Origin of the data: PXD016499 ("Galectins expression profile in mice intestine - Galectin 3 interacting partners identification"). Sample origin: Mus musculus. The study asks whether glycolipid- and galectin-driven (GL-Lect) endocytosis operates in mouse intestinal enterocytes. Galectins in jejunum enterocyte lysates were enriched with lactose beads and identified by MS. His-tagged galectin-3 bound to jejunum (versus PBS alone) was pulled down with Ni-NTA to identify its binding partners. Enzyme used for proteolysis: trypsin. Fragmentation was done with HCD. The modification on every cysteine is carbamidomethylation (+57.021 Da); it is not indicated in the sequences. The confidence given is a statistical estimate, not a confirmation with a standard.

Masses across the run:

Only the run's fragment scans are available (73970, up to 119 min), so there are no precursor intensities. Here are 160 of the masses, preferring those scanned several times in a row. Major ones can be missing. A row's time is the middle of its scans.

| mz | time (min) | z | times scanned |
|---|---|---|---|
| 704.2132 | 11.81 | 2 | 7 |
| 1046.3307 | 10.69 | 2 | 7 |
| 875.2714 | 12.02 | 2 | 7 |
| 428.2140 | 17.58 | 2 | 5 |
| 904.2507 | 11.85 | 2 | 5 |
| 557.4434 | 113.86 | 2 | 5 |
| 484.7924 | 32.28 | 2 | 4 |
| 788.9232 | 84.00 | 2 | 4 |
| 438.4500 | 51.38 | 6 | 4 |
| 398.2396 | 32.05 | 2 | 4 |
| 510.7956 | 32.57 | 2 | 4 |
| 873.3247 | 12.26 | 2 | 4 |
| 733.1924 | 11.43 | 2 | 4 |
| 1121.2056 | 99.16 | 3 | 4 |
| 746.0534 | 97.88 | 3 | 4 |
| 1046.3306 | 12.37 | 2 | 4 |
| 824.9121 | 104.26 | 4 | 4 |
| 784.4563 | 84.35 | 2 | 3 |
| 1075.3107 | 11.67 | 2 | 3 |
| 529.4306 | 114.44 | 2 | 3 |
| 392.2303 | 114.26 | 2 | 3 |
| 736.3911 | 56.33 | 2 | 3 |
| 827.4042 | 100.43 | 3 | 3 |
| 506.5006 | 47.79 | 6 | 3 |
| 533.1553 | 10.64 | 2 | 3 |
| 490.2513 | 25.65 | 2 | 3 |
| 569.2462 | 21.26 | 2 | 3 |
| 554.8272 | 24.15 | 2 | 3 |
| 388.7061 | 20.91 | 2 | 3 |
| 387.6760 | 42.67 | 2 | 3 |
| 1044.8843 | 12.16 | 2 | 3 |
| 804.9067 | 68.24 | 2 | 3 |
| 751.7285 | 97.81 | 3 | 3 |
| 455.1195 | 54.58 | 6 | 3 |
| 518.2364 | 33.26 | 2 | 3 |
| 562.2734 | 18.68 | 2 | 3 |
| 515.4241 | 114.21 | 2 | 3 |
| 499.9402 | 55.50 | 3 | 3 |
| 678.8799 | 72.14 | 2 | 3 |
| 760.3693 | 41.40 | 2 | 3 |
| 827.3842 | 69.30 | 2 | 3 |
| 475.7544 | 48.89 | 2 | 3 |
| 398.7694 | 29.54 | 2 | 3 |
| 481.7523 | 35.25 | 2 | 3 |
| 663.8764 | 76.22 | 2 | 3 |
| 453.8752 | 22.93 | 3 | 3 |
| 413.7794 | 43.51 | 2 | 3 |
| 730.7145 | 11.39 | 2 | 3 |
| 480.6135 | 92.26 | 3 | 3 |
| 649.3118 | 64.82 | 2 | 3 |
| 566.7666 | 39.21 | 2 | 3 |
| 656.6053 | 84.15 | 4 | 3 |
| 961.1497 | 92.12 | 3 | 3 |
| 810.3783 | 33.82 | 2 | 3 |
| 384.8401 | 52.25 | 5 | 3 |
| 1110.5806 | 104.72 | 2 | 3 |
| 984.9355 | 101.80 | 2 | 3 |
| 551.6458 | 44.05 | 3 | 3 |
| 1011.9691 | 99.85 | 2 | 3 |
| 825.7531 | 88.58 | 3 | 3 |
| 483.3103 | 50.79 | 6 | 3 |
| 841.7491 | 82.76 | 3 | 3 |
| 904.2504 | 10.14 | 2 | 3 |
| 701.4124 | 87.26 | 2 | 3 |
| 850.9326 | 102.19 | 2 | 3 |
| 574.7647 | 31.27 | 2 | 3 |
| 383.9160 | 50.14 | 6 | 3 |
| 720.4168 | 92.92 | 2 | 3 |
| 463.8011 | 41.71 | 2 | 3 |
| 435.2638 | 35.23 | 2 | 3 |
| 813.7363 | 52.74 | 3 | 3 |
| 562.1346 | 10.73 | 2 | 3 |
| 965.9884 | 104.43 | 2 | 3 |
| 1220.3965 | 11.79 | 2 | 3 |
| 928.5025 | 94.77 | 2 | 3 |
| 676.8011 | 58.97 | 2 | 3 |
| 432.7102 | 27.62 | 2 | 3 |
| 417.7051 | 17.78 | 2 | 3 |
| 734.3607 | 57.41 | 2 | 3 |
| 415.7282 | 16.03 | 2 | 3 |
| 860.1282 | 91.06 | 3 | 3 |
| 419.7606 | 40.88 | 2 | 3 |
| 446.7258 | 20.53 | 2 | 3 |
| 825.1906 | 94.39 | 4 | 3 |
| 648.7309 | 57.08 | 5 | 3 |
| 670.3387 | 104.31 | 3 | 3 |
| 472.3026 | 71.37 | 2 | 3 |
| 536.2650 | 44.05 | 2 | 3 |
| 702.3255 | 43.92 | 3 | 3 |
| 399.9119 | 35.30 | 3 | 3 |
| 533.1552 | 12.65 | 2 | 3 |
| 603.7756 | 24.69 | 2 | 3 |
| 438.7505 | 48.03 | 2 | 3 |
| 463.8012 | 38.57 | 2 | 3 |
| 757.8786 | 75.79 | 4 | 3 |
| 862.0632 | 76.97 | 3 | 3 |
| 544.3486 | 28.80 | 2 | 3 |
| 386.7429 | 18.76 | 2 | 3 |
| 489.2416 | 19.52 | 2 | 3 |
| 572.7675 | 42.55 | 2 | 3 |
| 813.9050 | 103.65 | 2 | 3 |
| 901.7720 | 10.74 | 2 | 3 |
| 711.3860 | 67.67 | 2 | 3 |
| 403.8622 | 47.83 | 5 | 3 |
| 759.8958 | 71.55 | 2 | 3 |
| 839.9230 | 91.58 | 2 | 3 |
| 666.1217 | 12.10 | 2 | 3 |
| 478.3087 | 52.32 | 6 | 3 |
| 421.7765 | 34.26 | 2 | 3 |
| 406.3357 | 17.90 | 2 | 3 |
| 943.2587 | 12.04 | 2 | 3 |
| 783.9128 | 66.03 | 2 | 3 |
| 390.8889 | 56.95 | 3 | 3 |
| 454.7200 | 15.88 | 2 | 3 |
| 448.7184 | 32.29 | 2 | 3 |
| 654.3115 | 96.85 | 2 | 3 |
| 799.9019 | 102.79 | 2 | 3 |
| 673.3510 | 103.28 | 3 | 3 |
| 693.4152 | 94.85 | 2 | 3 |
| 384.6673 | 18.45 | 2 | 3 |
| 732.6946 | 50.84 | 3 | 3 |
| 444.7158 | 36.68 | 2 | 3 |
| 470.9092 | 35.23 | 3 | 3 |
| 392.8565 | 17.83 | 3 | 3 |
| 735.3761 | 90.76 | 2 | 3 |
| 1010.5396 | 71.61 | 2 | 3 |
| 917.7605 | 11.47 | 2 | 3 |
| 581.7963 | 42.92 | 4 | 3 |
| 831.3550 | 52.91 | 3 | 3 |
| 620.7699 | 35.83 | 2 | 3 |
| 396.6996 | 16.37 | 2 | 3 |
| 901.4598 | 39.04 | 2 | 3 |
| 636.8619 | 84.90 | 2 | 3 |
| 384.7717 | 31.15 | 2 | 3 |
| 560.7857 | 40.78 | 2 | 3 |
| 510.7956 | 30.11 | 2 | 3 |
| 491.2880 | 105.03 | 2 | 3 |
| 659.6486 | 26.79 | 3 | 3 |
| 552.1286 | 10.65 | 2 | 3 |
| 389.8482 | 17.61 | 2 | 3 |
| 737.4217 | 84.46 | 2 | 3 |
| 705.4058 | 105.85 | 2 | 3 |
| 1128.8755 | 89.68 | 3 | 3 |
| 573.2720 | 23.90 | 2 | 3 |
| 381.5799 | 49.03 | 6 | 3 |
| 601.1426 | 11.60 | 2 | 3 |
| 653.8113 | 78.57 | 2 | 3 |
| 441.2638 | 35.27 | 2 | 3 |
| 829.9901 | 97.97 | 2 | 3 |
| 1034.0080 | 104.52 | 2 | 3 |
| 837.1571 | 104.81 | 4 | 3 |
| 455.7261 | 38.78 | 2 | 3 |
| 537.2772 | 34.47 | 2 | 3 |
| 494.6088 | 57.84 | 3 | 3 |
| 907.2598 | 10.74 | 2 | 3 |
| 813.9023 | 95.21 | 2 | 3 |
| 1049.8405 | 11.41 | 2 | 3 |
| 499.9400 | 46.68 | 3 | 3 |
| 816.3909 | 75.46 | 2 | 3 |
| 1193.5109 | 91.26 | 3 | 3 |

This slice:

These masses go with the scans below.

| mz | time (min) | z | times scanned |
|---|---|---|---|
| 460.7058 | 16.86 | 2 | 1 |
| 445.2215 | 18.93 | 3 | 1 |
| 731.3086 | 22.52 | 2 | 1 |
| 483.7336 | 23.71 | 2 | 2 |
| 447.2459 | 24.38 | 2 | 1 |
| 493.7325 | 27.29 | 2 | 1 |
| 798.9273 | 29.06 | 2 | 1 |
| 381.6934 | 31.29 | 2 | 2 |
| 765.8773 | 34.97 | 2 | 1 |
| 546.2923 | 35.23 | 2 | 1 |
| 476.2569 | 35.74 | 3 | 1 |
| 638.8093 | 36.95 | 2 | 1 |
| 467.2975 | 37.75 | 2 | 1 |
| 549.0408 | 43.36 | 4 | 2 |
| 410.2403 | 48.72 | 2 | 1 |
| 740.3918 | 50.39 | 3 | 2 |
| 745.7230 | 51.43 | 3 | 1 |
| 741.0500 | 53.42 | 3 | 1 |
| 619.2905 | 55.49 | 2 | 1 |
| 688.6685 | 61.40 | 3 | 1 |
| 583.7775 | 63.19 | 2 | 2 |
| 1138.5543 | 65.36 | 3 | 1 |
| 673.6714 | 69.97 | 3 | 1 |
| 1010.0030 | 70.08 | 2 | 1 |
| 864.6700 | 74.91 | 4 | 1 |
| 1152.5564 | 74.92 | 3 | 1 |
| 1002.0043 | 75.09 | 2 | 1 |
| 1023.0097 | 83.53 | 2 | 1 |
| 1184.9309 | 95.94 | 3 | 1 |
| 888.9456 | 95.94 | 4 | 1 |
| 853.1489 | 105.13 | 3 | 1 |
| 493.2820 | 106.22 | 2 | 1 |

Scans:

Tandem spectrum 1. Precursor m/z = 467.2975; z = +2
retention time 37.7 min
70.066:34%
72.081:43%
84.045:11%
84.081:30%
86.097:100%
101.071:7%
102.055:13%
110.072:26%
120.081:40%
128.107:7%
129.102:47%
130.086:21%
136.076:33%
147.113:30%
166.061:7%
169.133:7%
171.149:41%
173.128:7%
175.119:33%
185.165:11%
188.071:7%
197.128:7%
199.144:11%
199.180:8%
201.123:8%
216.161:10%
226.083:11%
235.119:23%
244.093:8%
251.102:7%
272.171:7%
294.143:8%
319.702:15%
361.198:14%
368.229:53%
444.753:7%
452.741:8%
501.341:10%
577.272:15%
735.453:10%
Likeliest peptide: VVPHLALGK 98%
Explained peaks:
ion	m/z
y1	147.113
y5	501.341
y6^2	319.702
y7	735.453
y7^2	368.229
b2	199.144
y1-H2O	129.102
y1-NH3	130.086
a2	171.149
internal-VP-CO	169.133
internal-VP	197.128
internal-PH	235.119
immonium P	70.066
immonium V	72.081
immonium K-NH3	84.081
immonium L/I	86.097
immonium H	110.072

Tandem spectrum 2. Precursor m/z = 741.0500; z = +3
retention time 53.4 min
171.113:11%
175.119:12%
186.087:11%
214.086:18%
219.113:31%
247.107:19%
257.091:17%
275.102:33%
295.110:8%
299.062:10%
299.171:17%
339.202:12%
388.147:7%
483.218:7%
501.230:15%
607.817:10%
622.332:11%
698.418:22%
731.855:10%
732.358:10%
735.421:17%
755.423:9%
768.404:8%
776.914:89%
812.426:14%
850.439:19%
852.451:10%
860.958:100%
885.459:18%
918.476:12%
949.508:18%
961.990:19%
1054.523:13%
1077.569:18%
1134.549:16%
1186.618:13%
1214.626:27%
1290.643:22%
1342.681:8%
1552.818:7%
Likeliest peptide: LGQSDPAPLQHQVDIYQK[+27.9949]R 85%; or other 15%
Explained peaks:
ion	m/z
y1	175.119
y4	622.332
y6	850.439
y7	949.508
y8	1077.569
y9	1214.626
y9^2	607.817
y10	1342.681
y12	1552.818
y12^2	776.914
y13^2	812.426
y14^2	860.958
y15^2	918.476
y16^2	961.990
y18^2	1054.523
b2	171.113
b3	299.171
b5	501.230
y12-NH3^2	768.404
y14-NH3^2	852.451
b5-H2O	483.218
internal-GQ	186.087
internal-PLQ	339.202
internal-GQSD	388.147

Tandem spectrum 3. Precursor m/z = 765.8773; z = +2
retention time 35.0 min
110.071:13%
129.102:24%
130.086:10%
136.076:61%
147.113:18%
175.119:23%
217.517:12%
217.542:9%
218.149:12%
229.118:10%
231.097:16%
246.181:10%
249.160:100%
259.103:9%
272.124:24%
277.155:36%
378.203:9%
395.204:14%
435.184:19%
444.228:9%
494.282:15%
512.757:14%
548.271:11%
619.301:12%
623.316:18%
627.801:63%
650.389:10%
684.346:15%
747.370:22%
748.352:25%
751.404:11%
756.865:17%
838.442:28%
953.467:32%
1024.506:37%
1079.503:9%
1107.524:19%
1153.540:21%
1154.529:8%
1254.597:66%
Likeliest peptide: YITEADSKEVYGR 99%
Explained peaks:
ion	m/z
y1	175.119
y3	395.204
y5	623.316
y6	751.404
y7	838.442
y8	953.467
y9	1024.506
y9^2	512.757
y10	1153.540
y11	1254.597
y11^2	627.801
y12^2	684.346
b2	277.155
b3	378.203
a2	249.160
p-H2O^2	756.865
internal-EV	229.118
internal-TE	231.097
immonium Y	136.076

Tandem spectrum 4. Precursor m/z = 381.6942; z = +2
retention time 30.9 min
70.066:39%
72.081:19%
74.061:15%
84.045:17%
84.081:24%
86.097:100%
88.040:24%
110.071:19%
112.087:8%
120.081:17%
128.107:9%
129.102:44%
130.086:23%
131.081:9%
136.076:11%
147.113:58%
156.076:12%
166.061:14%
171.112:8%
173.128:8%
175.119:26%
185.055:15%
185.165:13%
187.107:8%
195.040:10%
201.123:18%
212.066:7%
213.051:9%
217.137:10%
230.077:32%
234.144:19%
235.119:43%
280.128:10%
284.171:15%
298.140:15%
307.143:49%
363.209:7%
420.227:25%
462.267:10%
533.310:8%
Likeliest peptide: GGDIWSK 98%
Explained peaks:
ion	m/z
y1	147.113
y2	234.144
y3	420.227
y4	533.310
b3	230.077
y1-H2O	129.102
y1-NH3	130.086
b3-H2O	212.066
immonium K-NH3	84.081
immonium L/I	86.097
immonium D	88.040

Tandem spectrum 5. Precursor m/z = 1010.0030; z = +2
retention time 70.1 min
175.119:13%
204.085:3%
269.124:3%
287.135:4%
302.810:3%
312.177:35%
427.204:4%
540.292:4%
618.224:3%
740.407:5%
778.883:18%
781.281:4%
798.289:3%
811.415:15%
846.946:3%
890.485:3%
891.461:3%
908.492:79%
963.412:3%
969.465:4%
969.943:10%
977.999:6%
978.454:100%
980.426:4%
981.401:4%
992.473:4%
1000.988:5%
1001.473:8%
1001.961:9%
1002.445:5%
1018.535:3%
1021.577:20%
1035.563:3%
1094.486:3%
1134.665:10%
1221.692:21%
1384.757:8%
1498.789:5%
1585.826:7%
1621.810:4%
Likeliest peptide: ANTM[+15.9949]SNYSLLPASLLDHR 99%
Explained peaks:
ion	m/z
y1	175.119
y2	312.177
y3	427.204
y4	540.292
y6	740.407
y8	908.492
y9	1021.577
y10	1134.665
y11	1221.692
y12	1384.757
y13	1498.789
y14	1585.826
b3	287.135
y8-H2O	890.485
y8-NH3	891.461
b3-H2O	269.124
b6-NH3	618.224
b7-NH3	781.281
b9-NH3	981.401
b10-NH3	1094.486
p-CH4SO^2	977.999
p-H2O^2	1000.988

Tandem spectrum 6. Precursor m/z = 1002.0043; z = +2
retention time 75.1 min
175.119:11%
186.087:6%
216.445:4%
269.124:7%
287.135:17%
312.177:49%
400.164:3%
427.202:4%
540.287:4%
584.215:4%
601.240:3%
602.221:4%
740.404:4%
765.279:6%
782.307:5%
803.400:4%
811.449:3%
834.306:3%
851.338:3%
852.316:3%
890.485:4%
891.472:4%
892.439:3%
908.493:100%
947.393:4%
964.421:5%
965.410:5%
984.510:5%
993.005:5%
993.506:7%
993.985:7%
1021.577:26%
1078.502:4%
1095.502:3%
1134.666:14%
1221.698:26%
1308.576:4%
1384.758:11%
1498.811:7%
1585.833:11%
Against scan 5, the neutral mass is about 16.00 Da lighter. Recurring here: that scan's y6, y8, y9, y10, y11, y12, y13 and y14.
Likeliest peptide: ANTMSNYSLLPASLLDHR 99%
Explained peaks:
ion	m/z
y1	175.119
y2	312.177
y3	427.202
y4	540.287
y6	740.404
y7	811.449
y8	908.493
y9	1021.577
y10	1134.666
y11	1221.698
y12	1384.758
y13	1498.811
y14	1585.833
b2	186.087
b3	287.135
b7	782.307
b10	1095.502
y8-H2O	890.485
y8-NH3	891.472
b3-H2O	269.124
b4-H2O	400.164
b6-H2O	601.240
b6-NH3	602.221
b7-NH3	765.279
b8-H2O	851.338
b8-NH3	852.316
b9-H2O	964.421
b9-NH3	965.410
p-H2O^2	993.005
p-H2O^2 iso1	993.506

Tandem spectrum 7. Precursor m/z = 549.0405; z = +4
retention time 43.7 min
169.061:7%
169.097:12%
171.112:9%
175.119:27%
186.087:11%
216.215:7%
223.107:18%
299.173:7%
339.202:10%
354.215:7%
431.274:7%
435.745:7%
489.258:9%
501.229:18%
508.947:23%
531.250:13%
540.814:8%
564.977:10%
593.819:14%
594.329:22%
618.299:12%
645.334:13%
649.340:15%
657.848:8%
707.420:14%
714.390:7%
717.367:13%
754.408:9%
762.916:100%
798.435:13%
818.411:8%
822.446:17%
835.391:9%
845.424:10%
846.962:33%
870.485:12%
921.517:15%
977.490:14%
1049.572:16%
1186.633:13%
Against scan 2, the neutral mass is about 28.00 Da lighter. Shared peaks include that scan's b2, b3, b5 and y1. Shifted by that mass: that scan's y4 to 594.329, y6 to 822.446, y7 to 921.517, y8 to 1049.572, y9 to 1186.633.
Likeliest peptide: LGQSDPAPLQHQVDIYQKR 99%
Explained peaks:
ion	m/z
y1	175.119
y3	431.274
y4	594.329
y5	707.420
y5^2	354.215
y6	822.446
y7	921.517
y8	1049.572
y9	1186.633
y9^2	593.819
y10^2	657.848
y11^2	714.390
y12^2	762.916
y12^3	508.947
y13^2	798.435
y14^2	846.962
y14^3	564.977
b2	171.112
b3	299.173
b5	501.229
y10-NH3^2	649.340
y12-NH3^2	754.408
internal-PA	169.097
internal-GQ	186.087
internal-PLQ	339.202

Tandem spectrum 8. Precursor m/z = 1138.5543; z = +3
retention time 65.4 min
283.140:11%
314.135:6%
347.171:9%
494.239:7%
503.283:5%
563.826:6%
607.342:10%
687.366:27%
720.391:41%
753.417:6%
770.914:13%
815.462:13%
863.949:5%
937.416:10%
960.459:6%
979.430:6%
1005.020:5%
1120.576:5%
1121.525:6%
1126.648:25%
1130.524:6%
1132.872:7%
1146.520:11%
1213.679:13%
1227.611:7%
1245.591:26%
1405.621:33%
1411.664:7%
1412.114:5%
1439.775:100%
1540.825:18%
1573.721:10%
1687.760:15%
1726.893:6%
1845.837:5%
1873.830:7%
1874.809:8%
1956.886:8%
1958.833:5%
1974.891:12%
Likeliest peptide: AFQFVETHGEVCPANWTPESPTIKPSPTASK 99%
Explained peaks:
ion	m/z
y5	503.283
y7	687.366
y8	815.462
y11	1126.648
y11^2	563.826
y12	1213.679
y12^2	607.342
y14	1439.775
y14^2	720.391
y15	1540.825
y15^2	770.914
y16	1726.893
y16^2	863.949
y19^2	1005.020
y23^2	1227.611
b3	347.171
b4	494.239
b8	960.459
b10	1146.520
b11	1245.591
b12	1405.621
b14	1573.721
b15	1687.760
b16	1873.830
b16^2	937.416
b17	1974.891
b17-NH3^2	979.430
a16	1845.837
p-NH3^3	1132.872
internal-PAN	283.140
internal-PES	314.135

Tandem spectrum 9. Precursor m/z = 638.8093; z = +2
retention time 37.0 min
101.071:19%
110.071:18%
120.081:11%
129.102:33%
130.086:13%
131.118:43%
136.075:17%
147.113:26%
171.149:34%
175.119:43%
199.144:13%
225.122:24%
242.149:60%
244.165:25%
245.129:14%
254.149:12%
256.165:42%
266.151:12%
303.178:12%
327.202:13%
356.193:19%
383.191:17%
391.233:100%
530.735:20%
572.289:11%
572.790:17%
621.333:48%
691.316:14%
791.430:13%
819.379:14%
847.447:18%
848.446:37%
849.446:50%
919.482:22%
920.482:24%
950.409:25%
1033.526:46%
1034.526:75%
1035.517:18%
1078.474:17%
Likeliest peptide: VVQMQCNLER 99%
Explained peaks:
ion	m/z
y1	175.119
y5	691.316
y6	819.379
y7	950.409
y8	1078.474
b2	199.144
b3	327.202
y8-H2O^2	530.735
a2	171.149
immonium Q	101.071

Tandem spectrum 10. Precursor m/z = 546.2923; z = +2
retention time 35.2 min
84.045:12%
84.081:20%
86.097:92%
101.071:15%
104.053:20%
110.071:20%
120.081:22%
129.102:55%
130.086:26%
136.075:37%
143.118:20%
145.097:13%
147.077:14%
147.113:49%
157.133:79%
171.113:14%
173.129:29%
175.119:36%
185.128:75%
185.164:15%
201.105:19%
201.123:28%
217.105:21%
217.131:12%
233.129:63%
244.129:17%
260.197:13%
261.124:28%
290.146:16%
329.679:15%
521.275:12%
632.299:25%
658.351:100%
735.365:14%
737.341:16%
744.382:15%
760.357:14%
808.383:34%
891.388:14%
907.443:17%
Likeliest peptide: ALVAM[+15.9949]NESLK 99%
Explained peaks:
ion	m/z
y1	147.113
y2	260.197
y6	737.341
y7	808.383
y8	907.443
b2	185.128
y1-H2O	129.102
y1-NH3	130.086
y7-CH4SO	744.382
a2	157.133
immonium E-H2O	84.045
immonium K-NH3	84.081
immonium L/I	86.097
immonium M	104.053

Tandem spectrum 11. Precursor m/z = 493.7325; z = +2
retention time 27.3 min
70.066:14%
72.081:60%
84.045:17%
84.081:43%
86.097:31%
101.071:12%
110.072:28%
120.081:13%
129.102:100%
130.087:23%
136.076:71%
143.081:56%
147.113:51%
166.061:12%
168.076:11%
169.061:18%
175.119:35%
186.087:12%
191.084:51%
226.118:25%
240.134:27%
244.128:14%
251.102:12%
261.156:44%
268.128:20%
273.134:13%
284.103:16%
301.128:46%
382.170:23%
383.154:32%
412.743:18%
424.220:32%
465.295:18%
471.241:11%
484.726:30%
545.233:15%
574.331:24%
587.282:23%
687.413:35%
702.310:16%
Likeliest peptide: QGVDYYNK 99%
Explained peaks:
ion	m/z
y1	147.113
y2	261.156
y3	424.220
y4	587.282
y5	702.310
b2	186.087
y1-H2O	129.102
y1-NH3	130.087
y2-NH3	244.128
b2-H2O	168.076
b2-NH3	169.061
b3-NH3	268.128
b4-H2O	382.170
b4-NH3	383.154
b5-H2O	545.233
a1	101.071
p-H2O^2	484.726
immonium V	72.081
immonium Q-NH3	84.045
immonium K-NH3	84.081
immonium Y	136.076

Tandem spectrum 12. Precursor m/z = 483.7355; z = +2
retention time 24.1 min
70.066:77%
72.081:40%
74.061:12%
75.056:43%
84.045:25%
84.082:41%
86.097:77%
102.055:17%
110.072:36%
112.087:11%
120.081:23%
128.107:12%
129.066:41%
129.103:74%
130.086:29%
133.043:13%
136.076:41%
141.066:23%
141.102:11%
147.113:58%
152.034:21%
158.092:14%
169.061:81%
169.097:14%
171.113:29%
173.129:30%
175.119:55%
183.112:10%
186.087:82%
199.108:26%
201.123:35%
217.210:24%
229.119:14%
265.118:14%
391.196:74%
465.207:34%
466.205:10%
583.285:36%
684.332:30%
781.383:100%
Likeliest peptide: GQPTSSFSR 99%
Explained peaks:
ion	m/z
y1	175.119
y5	583.285
y6	684.332
y7	781.383
y7^2	391.196
b2	186.087
b2-NH3	169.061
a2	158.092
immonium P	70.066
immonium T	74.061
immonium Q-NH3	84.045
immonium R-NH3	112.087
immonium F	120.081

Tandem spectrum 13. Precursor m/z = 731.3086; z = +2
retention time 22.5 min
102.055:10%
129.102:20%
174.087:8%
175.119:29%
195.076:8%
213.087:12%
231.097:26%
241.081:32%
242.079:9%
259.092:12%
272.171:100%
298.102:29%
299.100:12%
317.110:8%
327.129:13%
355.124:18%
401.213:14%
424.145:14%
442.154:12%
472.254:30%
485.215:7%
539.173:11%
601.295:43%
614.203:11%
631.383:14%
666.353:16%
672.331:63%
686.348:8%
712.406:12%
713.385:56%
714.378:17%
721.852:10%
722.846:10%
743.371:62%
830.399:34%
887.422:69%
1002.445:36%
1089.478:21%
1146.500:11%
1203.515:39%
Likeliest peptide: EEGGSDGSAAEAEPR 99%
Explained peaks:
ion	m/z
y1	175.119
y2	272.171
y3	401.213
y4	472.254
y5	601.295
y6	672.331
y7	743.371
y8	830.399
y9	887.422
y10	1002.445
y11	1089.478
y12	1146.500
y13	1203.515
b2	259.092
b2-H2O	241.081
b3-H2O	298.102
b4-H2O	355.124
b5-H2O	442.154
b7-H2O	614.203
a1	102.055
a2	231.097
internal-GGSD	317.110

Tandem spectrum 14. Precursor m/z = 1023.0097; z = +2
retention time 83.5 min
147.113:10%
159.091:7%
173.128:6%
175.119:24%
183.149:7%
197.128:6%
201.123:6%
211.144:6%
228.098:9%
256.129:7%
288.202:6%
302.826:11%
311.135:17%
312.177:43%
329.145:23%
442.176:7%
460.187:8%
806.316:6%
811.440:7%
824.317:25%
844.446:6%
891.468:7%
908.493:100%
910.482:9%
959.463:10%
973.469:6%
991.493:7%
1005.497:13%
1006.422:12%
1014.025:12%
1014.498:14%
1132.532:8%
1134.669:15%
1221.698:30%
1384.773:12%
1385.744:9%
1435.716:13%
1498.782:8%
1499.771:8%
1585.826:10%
Relative to scan 6, the neutral mass is about 42.01 Da heavier. The peaks in common include scan 6's y2, y7, y8, y10, y11, y12, y13 and y14. Shifted by that mass: scan 6's b2 to 228.098, b3 to 329.145, b7 to 824.317.
Likeliest peptide: [+42.0106]-ANTMSNYSLLPASLLDHR 85%; or other 15%
Explained peaks:
ion	m/z
y1	175.119
y2	312.177
y7	811.440
y8	908.493
y10	1134.669
y11	1221.698
y12	1384.773
y13	1498.782
y14	1585.826
b2	228.098
b3	329.145
b4	460.187
b7	824.317
y8-NH3	891.468
b3-H2O	311.135
b4-H2O	442.176
b7-H2O	806.316
b9-H2O	1006.422
p-NH3^2	1014.498
internal-SL-CO	173.128
internal-LP-CO	183.149
internal-SL	201.123
internal-LP	211.144
internal-PAS	256.129

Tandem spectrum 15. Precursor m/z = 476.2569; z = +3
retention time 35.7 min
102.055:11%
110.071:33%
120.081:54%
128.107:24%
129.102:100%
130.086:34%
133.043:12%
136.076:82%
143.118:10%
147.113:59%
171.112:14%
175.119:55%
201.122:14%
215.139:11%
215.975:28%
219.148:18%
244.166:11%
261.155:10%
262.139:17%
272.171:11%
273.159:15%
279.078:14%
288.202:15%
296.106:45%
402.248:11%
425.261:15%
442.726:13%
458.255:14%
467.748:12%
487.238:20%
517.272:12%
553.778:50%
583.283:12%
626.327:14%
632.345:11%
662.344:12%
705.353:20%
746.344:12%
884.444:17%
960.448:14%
Likeliest peptide: [+26.0157]-RGEVGTYNVHLR 25%; or other 75%
Explained peaks:
ion	m/z
y1	175.119
y2	288.202
y3	425.261
b6	626.327
immonium E	102.055
immonium H	110.071
immonium Y	136.076

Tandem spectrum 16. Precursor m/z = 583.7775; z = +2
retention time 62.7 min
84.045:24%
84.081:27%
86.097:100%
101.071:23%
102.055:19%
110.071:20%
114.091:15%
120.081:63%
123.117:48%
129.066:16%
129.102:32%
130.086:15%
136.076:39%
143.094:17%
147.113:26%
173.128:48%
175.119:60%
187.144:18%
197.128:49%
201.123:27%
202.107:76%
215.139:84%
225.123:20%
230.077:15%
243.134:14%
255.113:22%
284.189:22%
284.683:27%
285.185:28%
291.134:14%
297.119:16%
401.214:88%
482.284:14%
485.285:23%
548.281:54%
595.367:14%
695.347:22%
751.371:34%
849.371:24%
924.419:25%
Likeliest peptide: EIDNFFPER 99%
Explained peaks:
ion	m/z
y1	175.119
y3	401.214
y4	548.281
y5	695.347
y7	924.419
b2	243.134
b2-H2O	225.123
a1	102.055
a2	215.139
internal-DN	230.077
immonium E-H2O	84.045
immonium L/I	86.097
immonium F	120.081

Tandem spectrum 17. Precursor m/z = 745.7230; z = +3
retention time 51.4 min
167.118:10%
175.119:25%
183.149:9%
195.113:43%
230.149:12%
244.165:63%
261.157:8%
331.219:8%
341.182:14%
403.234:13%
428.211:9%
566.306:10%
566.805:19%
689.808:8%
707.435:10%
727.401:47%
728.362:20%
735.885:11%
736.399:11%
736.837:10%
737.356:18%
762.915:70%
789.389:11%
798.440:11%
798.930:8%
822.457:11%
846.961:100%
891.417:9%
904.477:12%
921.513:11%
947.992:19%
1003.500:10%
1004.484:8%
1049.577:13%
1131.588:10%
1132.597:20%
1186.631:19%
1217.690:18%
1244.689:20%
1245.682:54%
Against scan 7, this peptide measures about 42.01 Da heavier. The peaks in common include that scan's y1, y6, y7, y8, y9, y12^2, y13^2 and y14^2. Shifted by that mass: scan 7's b3 to 341.182.
Likeliest peptide: [+42.0106]-LGQSDPAPLQHQVDIYQKR 80%; or other 20%
Explained peaks:
ion	m/z
y1	175.119
y6	822.457
y7	921.513
y8	1049.577
y9	1186.631
y12^2	762.915
y13^2	798.440
y14^2	846.961
y15^2	904.477
y16^2	947.992
b3	341.182
b4	428.211
y17-NH3^2	1003.500
b2-H2O	195.113

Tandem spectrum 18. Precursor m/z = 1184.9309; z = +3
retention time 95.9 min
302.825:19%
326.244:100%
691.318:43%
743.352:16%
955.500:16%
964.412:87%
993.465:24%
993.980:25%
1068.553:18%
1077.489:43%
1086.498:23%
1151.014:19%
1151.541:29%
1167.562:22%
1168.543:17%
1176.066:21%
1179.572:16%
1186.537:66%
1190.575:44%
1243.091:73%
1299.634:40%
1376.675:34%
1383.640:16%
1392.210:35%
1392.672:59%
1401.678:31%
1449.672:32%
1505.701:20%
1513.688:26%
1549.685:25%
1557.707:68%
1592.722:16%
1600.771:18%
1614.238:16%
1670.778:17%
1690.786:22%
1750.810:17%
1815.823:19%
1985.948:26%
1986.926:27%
Likeliest peptide: VLLLSEDGQILAEADGLSTNHWLIGTDQCVER 99%
Explained peaks:
ion	m/z
y5	691.318
y8	964.412
y9	1077.489
y10	1190.575
y11	1376.675
y12	1513.688
y15	1815.823
y17	1985.948
y17^2	993.465
y19^2	1086.498
y20^2	1151.014
y21^2	1186.537
y22^2	1243.091
y23^2	1299.634
y26^2	1449.672
y28^2	1557.707
y29^2	1614.238
y30^2	1670.778
b3	326.244
b9	955.500
y25-NH3^2	1383.640
y27-NH3^2	1505.701

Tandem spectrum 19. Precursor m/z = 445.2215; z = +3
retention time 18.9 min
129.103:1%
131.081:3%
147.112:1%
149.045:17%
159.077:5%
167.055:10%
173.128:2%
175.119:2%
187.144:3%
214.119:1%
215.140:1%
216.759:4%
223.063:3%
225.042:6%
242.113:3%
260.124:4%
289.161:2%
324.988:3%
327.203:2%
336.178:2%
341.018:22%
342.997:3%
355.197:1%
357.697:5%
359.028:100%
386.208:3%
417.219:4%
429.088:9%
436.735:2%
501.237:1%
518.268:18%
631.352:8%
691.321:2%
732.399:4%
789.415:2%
Likeliest peptide: no peptide assigned

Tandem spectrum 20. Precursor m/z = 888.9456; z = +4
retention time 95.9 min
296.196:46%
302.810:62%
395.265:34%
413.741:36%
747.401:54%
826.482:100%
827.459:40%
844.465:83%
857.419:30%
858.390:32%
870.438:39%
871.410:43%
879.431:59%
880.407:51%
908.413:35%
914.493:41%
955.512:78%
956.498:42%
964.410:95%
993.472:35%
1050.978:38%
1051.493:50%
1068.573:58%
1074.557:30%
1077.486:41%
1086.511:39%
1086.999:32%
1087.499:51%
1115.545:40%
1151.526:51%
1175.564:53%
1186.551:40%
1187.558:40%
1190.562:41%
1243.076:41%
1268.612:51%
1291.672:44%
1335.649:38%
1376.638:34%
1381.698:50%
The same neutral mass as scan 18, at another charge and at about the same time. Recurring here: that scan's b9, y8, y9, y10, y17^2, y19^2, y21^2 and y22^2.
Likeliest peptide: VLLLSEDGQILAEADGLSTNHWLIGTDQCVER 90%
Explained peaks:
ion	m/z
y8	964.410
y9	1077.486
y10	1190.562
y11	1376.638
y15^2	908.413
y17^2	993.472
y18^2	1050.978
y19^2	1086.511
y21^2	1186.551
y22^2	1243.076
b8	827.459
b9	955.512
b10	1068.573

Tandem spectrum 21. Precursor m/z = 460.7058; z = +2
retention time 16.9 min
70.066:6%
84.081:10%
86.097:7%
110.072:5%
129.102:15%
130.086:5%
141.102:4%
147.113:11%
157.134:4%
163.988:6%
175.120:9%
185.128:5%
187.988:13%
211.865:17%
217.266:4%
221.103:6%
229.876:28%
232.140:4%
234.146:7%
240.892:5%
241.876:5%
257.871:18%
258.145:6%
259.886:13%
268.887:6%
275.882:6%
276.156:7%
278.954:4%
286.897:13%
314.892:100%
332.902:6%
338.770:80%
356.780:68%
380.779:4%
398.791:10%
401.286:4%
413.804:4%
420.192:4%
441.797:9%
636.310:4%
Likeliest peptide: M[+15.9949]HFQEGR 90%
Explained peaks:
ion	m/z
y1	175.120
y2	232.140
y5	636.310
b2-CH4SO	221.103
immonium H	110.072

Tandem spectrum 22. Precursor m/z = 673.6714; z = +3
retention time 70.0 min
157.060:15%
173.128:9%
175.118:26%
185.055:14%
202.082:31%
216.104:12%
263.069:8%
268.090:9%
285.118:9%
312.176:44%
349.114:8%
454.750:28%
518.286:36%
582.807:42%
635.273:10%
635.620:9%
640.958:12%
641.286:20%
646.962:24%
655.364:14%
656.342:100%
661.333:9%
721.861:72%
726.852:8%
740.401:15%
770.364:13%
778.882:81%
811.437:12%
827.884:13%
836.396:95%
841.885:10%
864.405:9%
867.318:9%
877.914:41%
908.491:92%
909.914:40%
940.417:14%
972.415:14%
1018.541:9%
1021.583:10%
The same neutral mass as scan 5, at another charge and at about the same time. Recurring here: that scan's y1, y2, y6, y8 and y9.
Likeliest peptide: ANTM[+15.9949]SNYSLLPASLLDHR 90%
Explained peaks:
ion	m/z
y1	175.118
y2	312.176
y6	740.401
y7	811.437
y8	908.491
y8^2	454.750
y9	1021.583
b8-H2O	867.318
internal-M[+15.9949]SN	349.114

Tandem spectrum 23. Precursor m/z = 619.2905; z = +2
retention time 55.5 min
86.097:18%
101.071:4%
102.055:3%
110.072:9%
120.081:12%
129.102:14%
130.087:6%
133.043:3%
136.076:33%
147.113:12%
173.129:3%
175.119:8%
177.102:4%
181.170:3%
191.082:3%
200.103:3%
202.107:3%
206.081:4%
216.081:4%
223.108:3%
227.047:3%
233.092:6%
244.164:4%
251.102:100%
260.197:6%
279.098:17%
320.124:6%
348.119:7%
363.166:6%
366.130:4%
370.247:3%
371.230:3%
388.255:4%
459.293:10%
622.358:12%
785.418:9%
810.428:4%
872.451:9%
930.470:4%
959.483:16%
Likeliest peptide: DYSSYYAQIK 99%
Explained peaks:
ion	m/z
y1	147.113
y2	260.197
y3	388.255
y4	459.293
y5	622.358
y6	785.418
y7	872.451
y8	959.483
b2	279.098
b3	366.130
y1-H2O	129.102
y1-NH3	130.087
y3-H2O	370.247
y3-NH3	371.230
b3-H2O	348.119
a2	251.102
internal-AQ	200.103
internal-YAQ	363.166
immonium L/I	86.097
immonium Q	101.071
immonium Y	136.076

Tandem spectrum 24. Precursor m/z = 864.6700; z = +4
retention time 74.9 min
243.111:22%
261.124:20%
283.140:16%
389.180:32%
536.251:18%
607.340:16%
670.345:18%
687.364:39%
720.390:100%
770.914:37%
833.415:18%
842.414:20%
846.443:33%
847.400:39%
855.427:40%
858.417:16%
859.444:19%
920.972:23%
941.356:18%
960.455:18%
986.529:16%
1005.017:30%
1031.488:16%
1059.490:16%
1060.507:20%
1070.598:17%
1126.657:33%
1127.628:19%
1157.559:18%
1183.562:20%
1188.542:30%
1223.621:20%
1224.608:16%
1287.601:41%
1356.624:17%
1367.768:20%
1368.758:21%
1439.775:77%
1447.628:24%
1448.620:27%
Likeliest peptide: [+42.0106]-AFQFVETHGEVCPANWTPESPTIKPSPTASK 30%; or other 70%
Explained peaks:
ion	m/z
y7	687.364
y11	1126.657
y12^2	607.340
y14	1439.775
y14^2	720.390
y15^2	770.914
y17^2	920.972
y19^2	1005.017
y19^3	670.345
b2	261.124
b3	389.180
b4	536.251
b9	1059.490
b10	1188.542
b11	1287.601
b12	1447.628
y16-NH3^2	855.427
b2-H2O	243.111
b7-H2O	847.400
a9	1031.488
internal-PAN	283.140
b12 iso1	1448.620

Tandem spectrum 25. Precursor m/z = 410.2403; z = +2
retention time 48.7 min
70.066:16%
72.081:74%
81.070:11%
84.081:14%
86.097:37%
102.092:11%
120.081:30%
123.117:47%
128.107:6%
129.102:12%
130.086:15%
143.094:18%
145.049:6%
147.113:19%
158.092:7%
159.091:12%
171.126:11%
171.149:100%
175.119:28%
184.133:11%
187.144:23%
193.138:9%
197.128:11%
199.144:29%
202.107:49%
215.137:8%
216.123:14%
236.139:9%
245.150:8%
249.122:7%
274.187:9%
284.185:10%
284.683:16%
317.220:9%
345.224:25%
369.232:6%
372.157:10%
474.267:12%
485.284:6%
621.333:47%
Likeliest peptide: VVFEGLR 98%
Explained peaks:
ion	m/z
y1	175.119
y3	345.224
y4	474.267
y5	621.333
b2	199.144
y1-NH3	158.092
a2	171.149
immonium V	72.081
immonium L/I	86.097
immonium F	120.081

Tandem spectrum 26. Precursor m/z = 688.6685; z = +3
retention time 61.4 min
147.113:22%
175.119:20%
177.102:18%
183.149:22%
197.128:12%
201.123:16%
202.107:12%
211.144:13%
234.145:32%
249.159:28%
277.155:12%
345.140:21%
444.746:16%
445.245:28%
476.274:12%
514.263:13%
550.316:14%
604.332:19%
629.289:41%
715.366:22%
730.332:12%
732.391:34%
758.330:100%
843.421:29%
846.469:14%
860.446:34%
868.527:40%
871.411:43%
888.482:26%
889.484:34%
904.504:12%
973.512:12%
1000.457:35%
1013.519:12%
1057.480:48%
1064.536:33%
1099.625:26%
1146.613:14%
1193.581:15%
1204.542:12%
Likeliest peptide: RDEIDELEGFQQQEISK 99%
Explained peaks:
ion	m/z
y1	147.113
y2	234.145
y4	476.274
y5	604.332
y6	732.391
y7	860.446
y9	1064.536
y10	1193.581
b4	514.263
b5	629.289
b6	758.330
b7	871.411
b8	1000.457
b9	1057.480
b10	1204.542
y6-NH3	715.366
y7-NH3	843.421
a6	730.332
internal-IS	201.123

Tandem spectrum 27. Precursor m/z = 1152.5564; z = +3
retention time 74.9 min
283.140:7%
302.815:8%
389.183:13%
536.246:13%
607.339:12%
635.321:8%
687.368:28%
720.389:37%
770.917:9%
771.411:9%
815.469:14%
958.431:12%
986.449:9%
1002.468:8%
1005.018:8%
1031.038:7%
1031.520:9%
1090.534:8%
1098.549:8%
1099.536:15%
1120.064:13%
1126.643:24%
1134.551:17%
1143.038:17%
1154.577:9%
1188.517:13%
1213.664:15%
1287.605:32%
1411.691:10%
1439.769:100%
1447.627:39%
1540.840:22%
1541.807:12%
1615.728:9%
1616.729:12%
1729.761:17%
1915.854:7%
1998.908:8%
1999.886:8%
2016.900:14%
Relative to scan 8, the neutral mass is about 42.01 Da heavier. Recurring here: scan 8's y11, y12, y12^2, y14, y14^2, y15, y15^2 and y19^2. Shifted by that mass: scan 8's b3 to 389.183, b4 to 536.246, b8 to 1002.468, b10 to 1188.517, b11 to 1287.605.
Likeliest peptide: [+42.0106]-AFQFVETHGEVCPANWTPESPTIKPSPTASK 70%; or other 30%
Explained peaks:
ion	m/z
y7	687.368
y8	815.469
y11	1126.643
y12	1213.664
y12^2	607.339
y14	1439.769
y14^2	720.389
y15	1540.840
y15^2	770.917
y19^2	1005.018
y21^2	1134.551
b3	389.183
b4	536.246
b5	635.321
b8	1002.468
b10	1188.517
b11	1287.605
b12	1447.627
b14	1615.728
b15	1729.761
b16	1915.854
b16^2	958.431
b17	2016.900
b17-H2O	1998.908
b17-NH3	1999.886
internal-PAN	283.140
b14 iso1	1616.729

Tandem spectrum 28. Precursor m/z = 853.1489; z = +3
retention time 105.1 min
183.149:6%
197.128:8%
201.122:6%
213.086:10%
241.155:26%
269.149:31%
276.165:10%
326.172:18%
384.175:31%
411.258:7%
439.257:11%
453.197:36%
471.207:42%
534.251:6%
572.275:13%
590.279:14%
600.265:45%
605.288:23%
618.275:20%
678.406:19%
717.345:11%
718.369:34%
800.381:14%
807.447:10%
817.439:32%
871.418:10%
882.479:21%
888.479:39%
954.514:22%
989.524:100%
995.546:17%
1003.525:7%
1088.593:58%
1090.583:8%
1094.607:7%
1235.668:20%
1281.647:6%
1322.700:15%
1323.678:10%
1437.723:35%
Likeliest peptide: LPDLIIFLHTLNNVFEPHVAVR 90%
Explained peaks:
ion	m/z
y6	678.406
y7	807.447
y8	954.514
b3	326.172
b4	439.257
a2	183.149
a4	411.258

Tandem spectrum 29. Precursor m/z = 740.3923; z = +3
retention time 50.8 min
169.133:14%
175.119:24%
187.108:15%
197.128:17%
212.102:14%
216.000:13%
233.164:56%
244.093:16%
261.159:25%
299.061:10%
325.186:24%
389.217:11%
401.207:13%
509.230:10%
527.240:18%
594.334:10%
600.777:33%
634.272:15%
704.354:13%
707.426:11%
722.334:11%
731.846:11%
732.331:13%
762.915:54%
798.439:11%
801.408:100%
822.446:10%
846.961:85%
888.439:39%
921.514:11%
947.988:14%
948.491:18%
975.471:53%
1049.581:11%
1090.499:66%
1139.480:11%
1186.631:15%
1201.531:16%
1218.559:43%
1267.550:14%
Compared with scan 7, the neutral mass is about 26.02 Da heavier. The peaks in common include scan 7's y5, y6, y7, y8, y9, y12^2, y13^2 and y14^2. Moved by the same mass: scan 7's b2 to 197.128, b3 to 325.186, b5 to 527.240.
Likeliest peptide: [+26.0157]-LGQSDPAPLQHQVDIYQKR 85%; or other 15%
Explained peaks:
ion	m/z
y1	175.119
y4	594.334
y5	707.426
y6	822.446
y7	921.514
y8	1049.581
y9	1186.631
y12^2	762.915
y13^2	798.439
y14^2	846.961
y16^2	947.988
b2	197.128
b3	325.186
b5	527.240
b5-H2O	509.230
b9-NH3	888.439
a2	169.133
y16^2 iso1	948.491

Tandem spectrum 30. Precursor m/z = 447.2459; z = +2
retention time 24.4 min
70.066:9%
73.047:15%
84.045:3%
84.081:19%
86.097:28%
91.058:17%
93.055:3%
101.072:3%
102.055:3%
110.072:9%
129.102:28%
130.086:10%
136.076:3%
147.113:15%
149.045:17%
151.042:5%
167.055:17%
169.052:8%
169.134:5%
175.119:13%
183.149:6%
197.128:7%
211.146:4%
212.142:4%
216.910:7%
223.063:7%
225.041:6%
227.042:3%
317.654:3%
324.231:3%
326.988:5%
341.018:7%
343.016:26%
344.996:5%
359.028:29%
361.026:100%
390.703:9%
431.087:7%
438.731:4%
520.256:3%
Likeliest peptide: [+26.0157]-LGAHDNLK 40%; or other 60%
Explained peaks:
ion	m/z
y1	147.113
b2	197.128
b5	520.256
b6^2	317.654
y1-H2O	129.102
y1-NH3	130.086
a2	169.134
p-NH3^2	438.731
immonium K-NH3	84.081
immonium L/I	86.097
immonium H	110.072

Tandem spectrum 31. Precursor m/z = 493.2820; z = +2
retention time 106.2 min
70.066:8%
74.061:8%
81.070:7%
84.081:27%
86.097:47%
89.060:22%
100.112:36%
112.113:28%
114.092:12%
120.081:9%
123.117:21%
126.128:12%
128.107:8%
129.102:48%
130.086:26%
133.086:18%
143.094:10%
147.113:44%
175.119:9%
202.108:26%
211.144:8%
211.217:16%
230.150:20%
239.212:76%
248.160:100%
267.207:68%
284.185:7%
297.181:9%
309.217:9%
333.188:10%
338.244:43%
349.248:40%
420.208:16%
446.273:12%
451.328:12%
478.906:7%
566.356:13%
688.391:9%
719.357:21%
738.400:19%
Likeliest peptide: [+26.0157]-VIVLDGDTK 90%
Explained peaks:
ion	m/z
y1	147.113
y2	248.160
y4	420.208
b3	338.244
b4	451.328
b5	566.356
b7	738.400
y1-H2O	129.102
y1-NH3	130.086
y2-H2O	230.150
immonium T	74.061
immonium K-NH3	84.081
immonium L/I	86.097

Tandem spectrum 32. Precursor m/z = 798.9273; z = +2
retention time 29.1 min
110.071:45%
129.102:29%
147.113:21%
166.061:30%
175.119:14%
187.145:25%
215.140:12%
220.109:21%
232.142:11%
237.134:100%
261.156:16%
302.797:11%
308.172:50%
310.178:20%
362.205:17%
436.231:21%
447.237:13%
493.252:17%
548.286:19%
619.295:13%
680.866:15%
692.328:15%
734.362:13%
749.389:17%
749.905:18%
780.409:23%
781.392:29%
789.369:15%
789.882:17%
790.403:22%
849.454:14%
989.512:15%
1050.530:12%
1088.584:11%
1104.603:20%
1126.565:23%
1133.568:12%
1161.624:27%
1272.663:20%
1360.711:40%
Likeliest peptide: VHAQGPGLKEAFTNK 99%
Explained peaks:
ion	m/z
y1	147.113
y2	261.156
y3	362.205
y10	1104.603
y11	1161.624
y13	1360.711
y13^2	680.866
y14^2	749.389
b2	237.134
b3	308.172
b4	436.231
b5	493.252
b11	1088.584
y1-H2O	129.102
y6-NH3	692.328
y12-NH3	1272.663
immonium H	110.071

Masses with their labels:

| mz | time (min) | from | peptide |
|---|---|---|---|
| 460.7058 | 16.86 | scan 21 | M[+15.9949]HFQEGR |
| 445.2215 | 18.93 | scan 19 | no label |
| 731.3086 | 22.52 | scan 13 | EEGGSDGSAAEAEPR |
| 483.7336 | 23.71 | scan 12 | GQPTSSFSR |
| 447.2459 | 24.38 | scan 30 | [+26.0157]-LGAHDNLK (only a guess) |
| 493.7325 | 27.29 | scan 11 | QGVDYYNK |
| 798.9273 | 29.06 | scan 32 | VHAQGPGLKEAFTNK |
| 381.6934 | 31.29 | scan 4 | GGDIWSK |
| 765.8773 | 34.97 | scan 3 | YITEADSKEVYGR |
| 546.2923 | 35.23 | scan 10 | ALVAM[+15.9949]NESLK |
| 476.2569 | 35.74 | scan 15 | [+26.0157]-RGEVGTYNVHLR (only a guess) |
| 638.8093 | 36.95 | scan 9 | VVQMQCNLER |
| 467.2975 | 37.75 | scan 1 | VVPHLALGK |
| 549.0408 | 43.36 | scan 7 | LGQSDPAPLQHQVDIYQKR |
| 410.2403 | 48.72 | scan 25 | VVFEGLR |
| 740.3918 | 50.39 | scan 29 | [+26.0157]-LGQSDPAPLQHQVDIYQKR |
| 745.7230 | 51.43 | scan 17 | [+42.0106]-LGQSDPAPLQHQVDIYQKR (uncertain) |
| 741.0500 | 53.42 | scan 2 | LGQSDPAPLQHQVDIYQK[+27.9949]R |
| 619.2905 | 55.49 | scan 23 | DYSSYYAQIK |
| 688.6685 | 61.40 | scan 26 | RDEIDELEGFQQQEISK |
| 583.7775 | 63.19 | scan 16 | EIDNFFPER |
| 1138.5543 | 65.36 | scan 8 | AFQFVETHGEVCPANWTPESPTIKPSPTASK |
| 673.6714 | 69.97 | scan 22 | ANTM[+15.9949]SNYSLLPASLLDHR |
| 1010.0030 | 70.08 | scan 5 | ANTM[+15.9949]SNYSLLPASLLDHR |
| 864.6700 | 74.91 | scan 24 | [+42.0106]-AFQFVETHGEVCPANWTPESPTIKPSPTASK (only a guess) |
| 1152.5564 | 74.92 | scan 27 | [+42.0106]-AFQFVETHGEVCPANWTPESPTIKPSPTASK (uncertain) |
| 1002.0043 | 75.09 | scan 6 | ANTMSNYSLLPASLLDHR |
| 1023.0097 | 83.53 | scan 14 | [+42.0106]-ANTMSNYSLLPASLLDHR |
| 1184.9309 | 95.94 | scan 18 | VLLLSEDGQILAEADGLSTNHWLIGTDQCVER |
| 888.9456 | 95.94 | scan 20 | VLLLSEDGQILAEADGLSTNHWLIGTDQCVER |
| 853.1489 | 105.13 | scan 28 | LPDLIIFLHTLNNVFEPHVAVR |
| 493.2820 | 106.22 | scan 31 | [+26.0157]-VIVLDGDTK |